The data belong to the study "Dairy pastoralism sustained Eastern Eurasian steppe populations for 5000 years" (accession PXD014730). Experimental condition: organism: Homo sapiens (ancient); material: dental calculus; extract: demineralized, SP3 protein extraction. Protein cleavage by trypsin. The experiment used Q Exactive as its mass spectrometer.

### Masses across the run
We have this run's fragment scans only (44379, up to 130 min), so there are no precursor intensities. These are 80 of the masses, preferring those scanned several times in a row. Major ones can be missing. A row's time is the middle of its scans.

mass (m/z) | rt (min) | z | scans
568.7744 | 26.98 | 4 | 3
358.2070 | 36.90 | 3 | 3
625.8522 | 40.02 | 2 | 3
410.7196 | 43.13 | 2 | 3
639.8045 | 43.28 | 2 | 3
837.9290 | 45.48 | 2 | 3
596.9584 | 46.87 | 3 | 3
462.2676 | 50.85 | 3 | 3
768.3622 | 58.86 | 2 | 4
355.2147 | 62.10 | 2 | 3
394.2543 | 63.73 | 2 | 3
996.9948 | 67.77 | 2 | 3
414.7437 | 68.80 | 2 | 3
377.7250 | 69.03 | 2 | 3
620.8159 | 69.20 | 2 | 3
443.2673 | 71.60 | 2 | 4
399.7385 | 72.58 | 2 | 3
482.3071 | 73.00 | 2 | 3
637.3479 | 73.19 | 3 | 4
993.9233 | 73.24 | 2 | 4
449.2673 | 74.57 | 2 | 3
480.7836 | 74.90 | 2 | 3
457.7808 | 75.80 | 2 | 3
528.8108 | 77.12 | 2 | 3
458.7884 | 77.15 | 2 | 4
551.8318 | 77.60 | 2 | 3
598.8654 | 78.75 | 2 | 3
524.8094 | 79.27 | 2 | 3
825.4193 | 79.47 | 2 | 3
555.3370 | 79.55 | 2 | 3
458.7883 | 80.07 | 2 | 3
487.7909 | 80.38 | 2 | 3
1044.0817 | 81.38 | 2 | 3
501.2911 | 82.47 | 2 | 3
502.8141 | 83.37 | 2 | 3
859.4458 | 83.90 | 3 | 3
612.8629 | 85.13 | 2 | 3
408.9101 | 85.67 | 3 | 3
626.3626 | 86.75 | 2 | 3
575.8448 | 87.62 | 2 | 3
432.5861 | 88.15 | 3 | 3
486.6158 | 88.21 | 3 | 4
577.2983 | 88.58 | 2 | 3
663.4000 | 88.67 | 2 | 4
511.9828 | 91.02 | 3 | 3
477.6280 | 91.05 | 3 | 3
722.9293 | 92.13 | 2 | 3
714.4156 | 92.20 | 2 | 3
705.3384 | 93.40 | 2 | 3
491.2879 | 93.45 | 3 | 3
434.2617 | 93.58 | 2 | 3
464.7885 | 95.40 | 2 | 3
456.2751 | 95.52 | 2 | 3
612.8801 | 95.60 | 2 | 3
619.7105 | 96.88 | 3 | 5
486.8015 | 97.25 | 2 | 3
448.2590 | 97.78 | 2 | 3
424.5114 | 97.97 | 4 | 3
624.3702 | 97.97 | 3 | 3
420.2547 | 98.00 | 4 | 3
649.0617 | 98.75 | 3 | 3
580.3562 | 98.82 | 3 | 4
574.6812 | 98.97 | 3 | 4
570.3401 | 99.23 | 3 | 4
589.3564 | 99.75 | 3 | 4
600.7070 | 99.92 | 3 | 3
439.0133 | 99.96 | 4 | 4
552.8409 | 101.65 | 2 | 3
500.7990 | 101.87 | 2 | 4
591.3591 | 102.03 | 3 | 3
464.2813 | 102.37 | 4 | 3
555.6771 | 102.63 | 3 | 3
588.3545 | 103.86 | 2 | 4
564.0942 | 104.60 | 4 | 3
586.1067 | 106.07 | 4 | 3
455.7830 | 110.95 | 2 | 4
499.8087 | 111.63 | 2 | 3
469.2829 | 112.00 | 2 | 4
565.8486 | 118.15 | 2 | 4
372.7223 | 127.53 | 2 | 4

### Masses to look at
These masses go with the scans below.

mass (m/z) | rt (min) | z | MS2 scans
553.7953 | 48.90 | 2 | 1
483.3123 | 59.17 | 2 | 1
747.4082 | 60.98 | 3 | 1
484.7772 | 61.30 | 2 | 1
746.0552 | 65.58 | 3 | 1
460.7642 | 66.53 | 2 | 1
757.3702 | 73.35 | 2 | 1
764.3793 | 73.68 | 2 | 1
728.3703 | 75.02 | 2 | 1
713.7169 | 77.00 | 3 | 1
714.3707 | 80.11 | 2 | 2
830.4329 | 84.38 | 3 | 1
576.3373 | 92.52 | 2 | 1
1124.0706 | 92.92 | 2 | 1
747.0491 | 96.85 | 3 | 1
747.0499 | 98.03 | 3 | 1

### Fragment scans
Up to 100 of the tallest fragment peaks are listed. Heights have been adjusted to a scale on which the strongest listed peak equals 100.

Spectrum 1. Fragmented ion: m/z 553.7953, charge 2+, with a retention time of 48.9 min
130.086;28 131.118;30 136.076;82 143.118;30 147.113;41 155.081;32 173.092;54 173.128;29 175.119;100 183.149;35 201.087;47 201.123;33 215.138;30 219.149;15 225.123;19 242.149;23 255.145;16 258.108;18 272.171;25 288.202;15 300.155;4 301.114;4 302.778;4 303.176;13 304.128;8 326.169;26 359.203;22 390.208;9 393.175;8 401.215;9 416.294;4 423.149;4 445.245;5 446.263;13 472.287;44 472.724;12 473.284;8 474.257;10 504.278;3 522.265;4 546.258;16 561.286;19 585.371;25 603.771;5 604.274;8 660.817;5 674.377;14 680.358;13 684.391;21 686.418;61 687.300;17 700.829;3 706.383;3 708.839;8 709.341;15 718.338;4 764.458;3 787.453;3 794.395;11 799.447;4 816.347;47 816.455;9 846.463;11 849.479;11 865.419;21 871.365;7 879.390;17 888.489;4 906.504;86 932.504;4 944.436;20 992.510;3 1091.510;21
Peptide matches:
1. AEGYTILSPR | 0.99
What each peak is: y1 175.119, y2 272.171, y3 359.203, y4 472.287, y5 585.371, y6 686.418, y7 849.479, y8 906.504, b2 201.087, b3 258.108, y2-NH3 255.145, y8-H2O 888.489, y8-NH3 2+ 445.245, a2 173.092, internal-LS-CO 173.128, internal-LS 201.123, internal-TI 215.138, imm Y 136.076

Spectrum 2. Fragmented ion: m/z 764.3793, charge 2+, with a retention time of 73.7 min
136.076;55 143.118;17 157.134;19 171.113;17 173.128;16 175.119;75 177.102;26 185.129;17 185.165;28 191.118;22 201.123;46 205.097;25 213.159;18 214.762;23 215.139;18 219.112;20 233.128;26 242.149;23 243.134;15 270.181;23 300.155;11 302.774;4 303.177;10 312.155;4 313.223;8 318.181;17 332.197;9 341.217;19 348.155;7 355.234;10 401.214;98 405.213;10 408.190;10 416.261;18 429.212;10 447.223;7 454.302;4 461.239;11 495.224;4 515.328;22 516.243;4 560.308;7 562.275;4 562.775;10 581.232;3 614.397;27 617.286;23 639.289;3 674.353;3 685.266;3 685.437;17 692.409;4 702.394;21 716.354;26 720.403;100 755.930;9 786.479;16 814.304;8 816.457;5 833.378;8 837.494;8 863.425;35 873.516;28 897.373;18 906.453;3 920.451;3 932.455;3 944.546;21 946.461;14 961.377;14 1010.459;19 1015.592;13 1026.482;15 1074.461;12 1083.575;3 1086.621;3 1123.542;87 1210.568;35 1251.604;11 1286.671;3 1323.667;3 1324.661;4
Peptide matches: no reliable match

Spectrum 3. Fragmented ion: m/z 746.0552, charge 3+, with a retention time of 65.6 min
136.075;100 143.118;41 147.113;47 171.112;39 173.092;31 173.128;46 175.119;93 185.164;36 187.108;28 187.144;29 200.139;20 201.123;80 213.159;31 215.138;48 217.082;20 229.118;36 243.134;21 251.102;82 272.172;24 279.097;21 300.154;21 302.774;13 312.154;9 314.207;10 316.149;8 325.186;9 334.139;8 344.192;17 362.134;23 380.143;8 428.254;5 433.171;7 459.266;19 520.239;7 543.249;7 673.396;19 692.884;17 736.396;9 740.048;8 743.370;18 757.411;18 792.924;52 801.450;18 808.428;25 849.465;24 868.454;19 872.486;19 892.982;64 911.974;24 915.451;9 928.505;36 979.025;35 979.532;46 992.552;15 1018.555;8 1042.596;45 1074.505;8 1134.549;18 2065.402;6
Peptide matches:
1. DYTASIAEARDAVAQTIGNLR at M+1 | 0.99
What each peak is: y1 175.119, y4 459.266, y6 673.396, y7 801.450, y8 872.486, y10 1042.596, y13 2+ 692.884, y14 2+ 757.411, y15 2+ 792.924, y16 2+ 849.465, y17 2+ 892.982, y18 2+ 928.505, y19 2+ 979.025, b2 279.097, b3 380.143, b3-H2O 362.134, b4-H2O 433.171, a2 251.102, internal-AV-CO 143.118, internal-AV 171.112, internal-TA 173.092, internal-SI-CO 173.128, internal-TI-CO 187.144, internal-SI 201.123, internal-TI 215.138, imm Y 136.075, y19 2+ isotope 979.532

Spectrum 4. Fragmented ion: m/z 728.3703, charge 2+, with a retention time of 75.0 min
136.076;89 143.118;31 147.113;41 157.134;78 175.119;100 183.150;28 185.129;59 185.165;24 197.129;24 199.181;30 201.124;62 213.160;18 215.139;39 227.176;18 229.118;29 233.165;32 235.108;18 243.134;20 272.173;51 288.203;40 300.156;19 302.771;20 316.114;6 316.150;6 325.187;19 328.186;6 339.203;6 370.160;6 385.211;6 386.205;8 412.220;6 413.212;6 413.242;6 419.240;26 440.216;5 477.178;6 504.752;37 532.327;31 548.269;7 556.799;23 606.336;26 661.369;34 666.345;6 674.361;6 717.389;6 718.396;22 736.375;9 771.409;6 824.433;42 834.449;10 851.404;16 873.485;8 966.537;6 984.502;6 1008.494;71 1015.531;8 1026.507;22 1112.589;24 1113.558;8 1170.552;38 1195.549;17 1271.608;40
Peptide matches:
1. ALTGAW(diox)YEIFPR | 0.90
What each peak is: y1 175.119, y2 272.173, y3 419.240, y4 532.327, y5 661.369, y6 824.433, y9 1170.552, y10 1271.608, b2 185.129, y8-H2O 2+ 548.269, b4-H2O 325.187, a2 157.134, internal-LT-H2O 197.129, internal-LT 215.139, internal-EI 243.134, imm Y 136.076

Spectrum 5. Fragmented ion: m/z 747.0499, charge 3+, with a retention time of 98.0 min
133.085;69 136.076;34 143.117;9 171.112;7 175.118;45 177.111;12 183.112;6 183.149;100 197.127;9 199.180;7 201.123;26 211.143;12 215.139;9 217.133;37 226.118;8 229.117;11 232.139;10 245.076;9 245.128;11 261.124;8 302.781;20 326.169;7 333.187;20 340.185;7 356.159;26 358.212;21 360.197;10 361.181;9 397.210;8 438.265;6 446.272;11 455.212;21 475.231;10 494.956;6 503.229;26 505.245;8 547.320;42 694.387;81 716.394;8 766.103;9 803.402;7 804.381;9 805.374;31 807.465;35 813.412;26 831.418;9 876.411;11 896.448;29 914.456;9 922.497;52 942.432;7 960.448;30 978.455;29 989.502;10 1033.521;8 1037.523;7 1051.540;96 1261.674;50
Peptide matches:
1. ETDKPFLM(ox)PIEDIFTITGR | 0.99
What each peak is: y1 175.118, y2 232.139, y3 333.187, y4 446.272, y5 547.320, y6 694.387, y7 807.465, y8 922.497, y9 1051.540, y11 1261.674, b7 831.418, b8 978.455, y9-H2O 1033.521, b7-H2O 813.412, b8-CH4SO 914.456, b8-H2O 960.448, internal-PI-CO 183.149, internal-TI-H2O 197.127, internal-DI-CO 201.123, internal-PI 211.143, internal-TI 215.139, internal-PF-CO 217.133, internal-DI 229.117, internal-ED 245.076, internal-PF 245.128, internal-LM(ox) 261.124, internal-PIE 340.185, internal-PFL 358.212, internal-PIED 455.212, internal-PFLM(ox) 505.245

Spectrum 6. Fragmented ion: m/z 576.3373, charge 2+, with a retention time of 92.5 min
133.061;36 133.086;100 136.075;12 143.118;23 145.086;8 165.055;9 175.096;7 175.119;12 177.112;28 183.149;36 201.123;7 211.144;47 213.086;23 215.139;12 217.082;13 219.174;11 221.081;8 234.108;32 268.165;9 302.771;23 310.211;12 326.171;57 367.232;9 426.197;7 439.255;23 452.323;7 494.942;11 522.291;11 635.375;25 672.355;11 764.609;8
Peptide matches: no peptide assigned

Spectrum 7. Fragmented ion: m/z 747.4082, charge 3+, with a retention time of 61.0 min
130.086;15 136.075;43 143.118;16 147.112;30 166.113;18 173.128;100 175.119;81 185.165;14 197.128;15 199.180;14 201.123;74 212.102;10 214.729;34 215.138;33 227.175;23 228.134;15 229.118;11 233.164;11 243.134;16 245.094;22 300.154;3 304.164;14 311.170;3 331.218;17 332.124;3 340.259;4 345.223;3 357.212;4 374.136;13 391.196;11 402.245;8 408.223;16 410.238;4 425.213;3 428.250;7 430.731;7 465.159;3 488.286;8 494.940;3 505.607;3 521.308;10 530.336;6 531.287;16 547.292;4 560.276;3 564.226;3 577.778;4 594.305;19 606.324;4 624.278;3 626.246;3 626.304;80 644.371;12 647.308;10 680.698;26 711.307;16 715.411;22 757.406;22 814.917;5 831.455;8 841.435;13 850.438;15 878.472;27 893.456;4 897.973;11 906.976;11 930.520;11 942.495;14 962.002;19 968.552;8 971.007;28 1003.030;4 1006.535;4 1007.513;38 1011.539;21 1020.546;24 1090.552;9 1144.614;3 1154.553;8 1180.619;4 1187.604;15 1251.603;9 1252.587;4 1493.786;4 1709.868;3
Peptide matches:
1. TVVGALADSPVRVDVVDTDRR | 0.99
What each peak is: y1 175.119, y2 331.218, y2 2+ 166.113, y4 547.292, y7 2+ 430.731, y13 2+ 757.406, y14 2+ 814.917, y15 2+ 850.438, y16 2+ 906.976, y17 2+ 942.495, y18 2+ 971.007, y19 2+ 1020.546, y19 3+ 680.698, b2 201.123, b4 357.212, b5 428.250, b18 2+ 897.973, y15-H2O 2+ 841.435, y18-H2O 2+ 962.002, y19-H2O 2+ 1011.539, b5-H2O 410.238, a2 173.128, internal-VGA 228.134, internal-LAD 300.154
Likely co-fragmented peptide: ELPM(ox)EYALELNR (2+), giving b2 243.134, y3 402.245, y4 531.287, y5 644.371, y6 715.411, y7 878.472, y8 1007.513, y9 1154.553, y10 1251.603

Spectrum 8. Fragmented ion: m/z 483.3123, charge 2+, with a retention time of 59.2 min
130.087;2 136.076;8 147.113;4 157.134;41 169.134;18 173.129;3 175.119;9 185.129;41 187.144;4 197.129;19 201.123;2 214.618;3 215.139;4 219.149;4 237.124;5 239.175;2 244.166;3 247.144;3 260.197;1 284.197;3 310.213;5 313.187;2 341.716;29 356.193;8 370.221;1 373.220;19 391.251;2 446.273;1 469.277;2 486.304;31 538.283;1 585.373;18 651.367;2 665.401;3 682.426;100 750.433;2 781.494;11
Peptide matches:
1. ALVPVLPTR | 0.99
What each peak is: y1 175.119, y3 373.220, y4 486.304, y5 585.373, y6 682.426, y6 2+ 341.716, y7 781.494, y7 2+ 391.251, b2 185.129, b3 284.197, y3-NH3 356.193, y4-NH3 469.277, y6-NH3 665.401, a2 157.134, internal-VP-CO 169.134, internal-VP 197.129, internal-LVP 310.213

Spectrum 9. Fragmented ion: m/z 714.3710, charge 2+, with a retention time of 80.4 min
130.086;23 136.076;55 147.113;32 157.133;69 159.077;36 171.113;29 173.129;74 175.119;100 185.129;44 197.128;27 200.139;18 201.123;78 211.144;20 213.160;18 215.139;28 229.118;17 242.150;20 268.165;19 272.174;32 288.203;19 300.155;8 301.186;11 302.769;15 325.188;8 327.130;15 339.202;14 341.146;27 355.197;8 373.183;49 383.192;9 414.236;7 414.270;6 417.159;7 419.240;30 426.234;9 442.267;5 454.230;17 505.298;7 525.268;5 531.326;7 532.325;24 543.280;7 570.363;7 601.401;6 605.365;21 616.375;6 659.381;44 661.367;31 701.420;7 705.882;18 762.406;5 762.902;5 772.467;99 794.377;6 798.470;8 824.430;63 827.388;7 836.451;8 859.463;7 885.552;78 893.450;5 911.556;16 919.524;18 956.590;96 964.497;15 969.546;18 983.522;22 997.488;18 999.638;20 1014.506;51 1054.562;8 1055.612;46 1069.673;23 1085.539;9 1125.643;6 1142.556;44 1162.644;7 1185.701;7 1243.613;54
Relative to scan 4, this peptide measures about 28.00 Da lighter. Recurring here: scan 4's b2, y1, y2, y3, y4, y5 and y6. Moved by the same mass: that scan's y9 to 1142.556, y10 to 1243.613.
Peptide matches:
1. ALTGAW(kyn)YEIFPR | 0.90
What each peak is: y1 175.119, y2 272.174, y3 419.240, y4 532.325, y5 661.367, y6 824.430, y7 1014.506, y8 1085.539, y8 2+ 543.280, y9 1142.556, y10 1243.613, b2 185.129, b5 414.236, y7-NH3 997.488, b3-H2O 268.165, b4-H2O 325.188, a2 157.133, imm Y 136.076

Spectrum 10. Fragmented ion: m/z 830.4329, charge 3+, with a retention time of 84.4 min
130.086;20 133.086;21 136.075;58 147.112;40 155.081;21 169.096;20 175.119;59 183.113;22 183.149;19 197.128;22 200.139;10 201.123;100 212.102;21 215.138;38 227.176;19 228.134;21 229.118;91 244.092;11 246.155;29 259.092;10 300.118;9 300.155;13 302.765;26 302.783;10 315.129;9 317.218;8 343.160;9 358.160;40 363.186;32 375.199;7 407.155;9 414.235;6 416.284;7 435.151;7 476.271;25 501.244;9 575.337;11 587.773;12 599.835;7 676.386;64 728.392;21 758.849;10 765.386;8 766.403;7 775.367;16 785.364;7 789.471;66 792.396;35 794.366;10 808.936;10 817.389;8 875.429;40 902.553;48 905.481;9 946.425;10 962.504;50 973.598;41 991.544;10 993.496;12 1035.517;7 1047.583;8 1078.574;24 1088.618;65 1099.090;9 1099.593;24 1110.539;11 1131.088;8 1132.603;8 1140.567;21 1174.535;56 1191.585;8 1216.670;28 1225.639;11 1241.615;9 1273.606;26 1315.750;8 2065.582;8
Peptide matches:
1. VEELTRM(ox)PSDVQDALITVLSEK | 0.99
What each peak is: y1 147.112, y3 363.186, y4 476.271, y5 575.337, y6 676.386, y7 789.471, y8 902.553, y9 973.598, y10 1088.618, y11 1216.670, y12 1315.750, y20 2+ 1131.088, b2 229.118, b3 358.160, b6 728.392, b7 875.429, b10 1174.535, b10 2+ 587.773, b11 1273.606, b13 2+ 758.849, b14 2+ 794.366, y1-NH3 130.086, y11-H2O 2+ 599.835, y20-CH4SO 2+ 1099.090, b10-CH4SO 1110.539, b14-H2O 2+ 785.364, a2 201.123, internal-LT-H2O 197.128, internal-VQ-CO 200.139, internal-LT 215.138, internal-LI 227.176, internal-VQ 228.134, internal-QD 244.092, internal-EE 259.092, internal-PSD 300.118, internal-DAL 300.155, internal-QDA 315.129, internal-DVQ 343.160

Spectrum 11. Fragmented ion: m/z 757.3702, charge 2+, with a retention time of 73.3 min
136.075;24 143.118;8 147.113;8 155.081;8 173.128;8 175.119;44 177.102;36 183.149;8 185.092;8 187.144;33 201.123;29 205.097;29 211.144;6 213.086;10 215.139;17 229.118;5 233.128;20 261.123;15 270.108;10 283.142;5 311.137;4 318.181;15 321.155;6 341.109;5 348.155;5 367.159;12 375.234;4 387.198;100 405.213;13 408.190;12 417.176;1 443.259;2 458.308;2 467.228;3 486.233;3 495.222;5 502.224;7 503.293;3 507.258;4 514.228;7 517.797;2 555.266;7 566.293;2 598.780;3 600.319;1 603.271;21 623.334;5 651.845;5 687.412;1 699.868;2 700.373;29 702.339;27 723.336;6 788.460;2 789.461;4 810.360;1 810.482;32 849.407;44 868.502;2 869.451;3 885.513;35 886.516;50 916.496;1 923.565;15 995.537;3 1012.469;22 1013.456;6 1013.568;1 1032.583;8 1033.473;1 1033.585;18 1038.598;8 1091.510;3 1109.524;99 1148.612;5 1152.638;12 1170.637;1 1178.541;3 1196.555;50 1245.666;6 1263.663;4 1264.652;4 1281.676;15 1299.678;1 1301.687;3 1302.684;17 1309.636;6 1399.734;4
Peptide matches:
1. GFISPYFVTDPDR | 0.99
What each peak is: y1 175.119, y3 387.198, y4 502.224, y5 603.271, y6 702.339, y7 849.407, y8 1012.469, y9 1109.524, y9 2+ 555.266, y10 1196.555, y10 2+ 598.780, y11 1309.636, b2 205.097, b3 318.181, b4 405.213, y9-H2O 1091.510, y10-H2O 1178.541, a2 177.102, internal-IS-CO 173.128, internal-SP 185.092, internal-IS 201.123, internal-DP 213.086, internal-PY-CO 233.128, internal-PY 261.123, internal-YF-CO 283.142, internal-YF 311.137, internal-SPY 348.155, internal-PYF 408.190, internal-SPYF 495.222, internal-PYFV 507.258, internal-PYFVTD 723.336, imm Y 136.075

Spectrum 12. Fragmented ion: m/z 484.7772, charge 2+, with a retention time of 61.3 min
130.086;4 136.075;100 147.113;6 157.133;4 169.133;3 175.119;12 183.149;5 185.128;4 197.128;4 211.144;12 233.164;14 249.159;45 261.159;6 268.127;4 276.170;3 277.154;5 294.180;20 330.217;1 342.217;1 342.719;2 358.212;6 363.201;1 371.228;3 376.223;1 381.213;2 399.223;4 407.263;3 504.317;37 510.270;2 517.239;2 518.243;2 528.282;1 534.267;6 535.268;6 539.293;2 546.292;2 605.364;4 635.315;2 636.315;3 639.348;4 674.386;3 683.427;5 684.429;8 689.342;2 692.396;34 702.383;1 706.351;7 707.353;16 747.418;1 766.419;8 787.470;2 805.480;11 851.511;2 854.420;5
Peptide matches:
1. YLSTPLFK | 0.99
What each peak is: y1 147.113, y2 294.180, y3 407.263, y4 504.317, y5 605.364, y6 692.396, y7 805.480, b2 277.154, y1-NH3 130.086, y2-H2O 276.170, y6-H2O 674.386, y7-H2O 787.470, a2 249.159, internal-PL-CO 183.149, internal-PL 211.144, internal-LF-CO 233.164, internal-LF 261.159, internal-PLF 358.212, internal-LSTP 399.223, imm Y 136.075

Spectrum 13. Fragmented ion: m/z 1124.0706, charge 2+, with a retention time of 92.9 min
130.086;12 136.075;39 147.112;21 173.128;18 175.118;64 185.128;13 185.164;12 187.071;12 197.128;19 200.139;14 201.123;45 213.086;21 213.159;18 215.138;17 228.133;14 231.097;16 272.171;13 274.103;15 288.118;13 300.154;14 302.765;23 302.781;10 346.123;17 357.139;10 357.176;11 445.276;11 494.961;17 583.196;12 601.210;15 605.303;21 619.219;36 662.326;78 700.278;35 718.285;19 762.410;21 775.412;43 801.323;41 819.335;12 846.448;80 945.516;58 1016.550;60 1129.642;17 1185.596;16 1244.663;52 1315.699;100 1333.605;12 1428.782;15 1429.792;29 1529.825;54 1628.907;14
Peptide matches:
1. SGETEDVTIADLAVALGC(cam)GQIK | 0.90
What each peak is: y1 147.112, y4 445.276, y5 605.303, y6 662.326, y7 775.412, y8 846.448, y9 945.516, y10 1016.550, y11 1129.642, y12 1244.663, y13 1315.699, y14 1428.782, y15 1529.825, y16 1628.907, b3 274.103, b6 619.219, b7 718.285, b8 819.335, y1-NH3 130.086, b4-H2O 357.139, b6-H2O 601.210, b7-H2O 700.278, b8-H2O 801.323, internal-VT-CO 173.128, internal-IA 185.128, internal-GE 187.071, internal-TI-H2O 197.128, internal-VT 201.123, internal-ET-H2O 213.086, internal-TI 215.138, internal-ET 231.097, internal-GET 288.118, internal-IAD 300.154, internal-TED 346.123

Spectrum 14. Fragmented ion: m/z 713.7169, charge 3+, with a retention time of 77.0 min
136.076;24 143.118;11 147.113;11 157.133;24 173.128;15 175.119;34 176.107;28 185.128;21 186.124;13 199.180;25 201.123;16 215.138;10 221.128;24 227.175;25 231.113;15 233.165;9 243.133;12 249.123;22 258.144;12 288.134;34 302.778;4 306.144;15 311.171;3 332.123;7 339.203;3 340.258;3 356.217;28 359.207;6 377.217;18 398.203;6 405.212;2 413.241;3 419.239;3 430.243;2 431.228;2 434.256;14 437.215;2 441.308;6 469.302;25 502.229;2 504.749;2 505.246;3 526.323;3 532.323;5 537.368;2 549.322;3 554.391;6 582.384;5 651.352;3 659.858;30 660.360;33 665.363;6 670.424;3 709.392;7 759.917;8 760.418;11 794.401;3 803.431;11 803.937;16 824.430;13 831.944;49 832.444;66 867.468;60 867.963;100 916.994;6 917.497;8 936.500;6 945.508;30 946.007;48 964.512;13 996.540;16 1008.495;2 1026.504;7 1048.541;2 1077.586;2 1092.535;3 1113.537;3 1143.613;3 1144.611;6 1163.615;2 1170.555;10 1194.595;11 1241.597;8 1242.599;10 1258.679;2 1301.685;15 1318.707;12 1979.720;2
Peptide matches:
1. FTGVAGSTVPLSETIEAFRR at M+1 | 0.99
What each peak is: y1 175.119, y4 549.322, y11 1318.707, y11 2+ 659.858, y12 2+ 709.392, y13 2+ 759.917, y14 2+ 803.431, y15 2+ 831.944, y16 2+ 867.468, y17 2+ 916.994, y18 2+ 945.508, b2 249.123, b3 306.144, b4 405.212, y5-H2O 660.360, y11-NH3 1301.685, y18-H2O 2+ 936.500, b2-H2O 231.113, b3-H2O 288.134, a2 221.128, a4 377.217, internal-TGV 258.144, y13 2+ isotope 760.418, y14 2+ isotope 803.937, y15 2+ isotope 832.444, y16 2+ isotope 867.963, y17 2+ isotope 917.497, y18 2+ isotope 946.007

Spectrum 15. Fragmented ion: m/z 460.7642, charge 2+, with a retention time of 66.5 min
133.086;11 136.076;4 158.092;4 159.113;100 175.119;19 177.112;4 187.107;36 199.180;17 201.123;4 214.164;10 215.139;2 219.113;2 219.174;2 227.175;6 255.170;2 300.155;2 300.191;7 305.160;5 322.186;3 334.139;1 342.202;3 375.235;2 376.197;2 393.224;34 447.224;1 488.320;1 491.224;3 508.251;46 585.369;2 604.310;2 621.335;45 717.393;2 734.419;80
Peptide matches:
1. SVLLDAFR | 0.99
What each peak is: y1 175.119, y2 322.186, y3 393.224, y4 508.251, y5 621.335, y6 734.419, b2 187.107, b3 300.191, y1-NH3 158.092, y2-NH3 305.160, y3-NH3 376.197, y4-NH3 491.224, y5-NH3 604.310, y6-NH3 717.393, a2 159.113, internal-LL-CO 199.180, internal-AF 219.113, internal-LL 227.175, internal-LDA 300.155, internal-DAF 334.139, internal-LLD 342.202, internal-LDAF 447.224

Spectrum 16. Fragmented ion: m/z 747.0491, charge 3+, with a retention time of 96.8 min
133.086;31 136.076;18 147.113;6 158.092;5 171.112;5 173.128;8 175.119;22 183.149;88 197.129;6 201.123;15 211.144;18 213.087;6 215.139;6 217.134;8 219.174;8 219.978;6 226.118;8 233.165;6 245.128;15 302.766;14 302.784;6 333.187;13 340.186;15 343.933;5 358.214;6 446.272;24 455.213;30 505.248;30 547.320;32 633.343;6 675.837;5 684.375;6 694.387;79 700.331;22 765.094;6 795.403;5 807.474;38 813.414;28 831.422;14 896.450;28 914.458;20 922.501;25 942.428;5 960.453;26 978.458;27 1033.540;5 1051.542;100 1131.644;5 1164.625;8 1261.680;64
The same precursor as scan 5. Shared peaks include scan 5's y3, y4, y5, y6, y7, y8, y9 and y11.
Peptide matches:
1. ETDKPFLM(ox)PIEDIFTITGR | 0.99
What each peak is: y1 175.119, y3 333.187, y4 446.272, y5 547.320, y6 694.387, y7 807.474, y8 922.501, y9 1051.542, y10 1164.625, y11 1261.680, b7 831.422, b8 978.458, y1-NH3 158.092, y9-H2O 1033.540, b2-H2O 213.087, b6-H2O 700.331, b7-H2O 813.414, b8-CH4SO 914.458, b8-H2O 960.453, internal-PI-CO 183.149, internal-TI-H2O 197.129, internal-PI 211.144, internal-TI 215.139, internal-PF-CO 217.134, internal-PF 245.128, internal-PIE 340.186, internal-PFL 358.214, internal-PIED 455.213, internal-PFLM(ox) 505.248

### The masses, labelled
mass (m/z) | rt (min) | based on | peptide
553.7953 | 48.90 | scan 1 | AEGYTILSPR
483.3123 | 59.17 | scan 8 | ALVPVLPTR
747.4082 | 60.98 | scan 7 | TVVGALADSPVRVDVVDTDRR
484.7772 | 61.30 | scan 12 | YLSTPLFK
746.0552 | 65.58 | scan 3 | DYTASIAEARDAVAQTIGNLR at M+1
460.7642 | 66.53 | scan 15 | SVLLDAFR
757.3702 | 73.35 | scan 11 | GFISPYFVTDPDR
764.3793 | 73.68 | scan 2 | unknown
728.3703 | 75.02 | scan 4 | ALTGAW(diox)YEIFPR
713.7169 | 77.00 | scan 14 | FTGVAGSTVPLSETIEAFRR at M+1
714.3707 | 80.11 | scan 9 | ALTGAW(kyn)YEIFPR
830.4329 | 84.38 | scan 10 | VEELTRM(ox)PSDVQDALITVLSEK
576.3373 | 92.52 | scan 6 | unknown
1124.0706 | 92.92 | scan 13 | SGETEDVTIADLAVALGC(cam)GQIK
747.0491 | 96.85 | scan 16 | ETDKPFLM(ox)PIEDIFTITGR
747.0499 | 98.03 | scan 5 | ETDKPFLM(ox)PIEDIFTITGR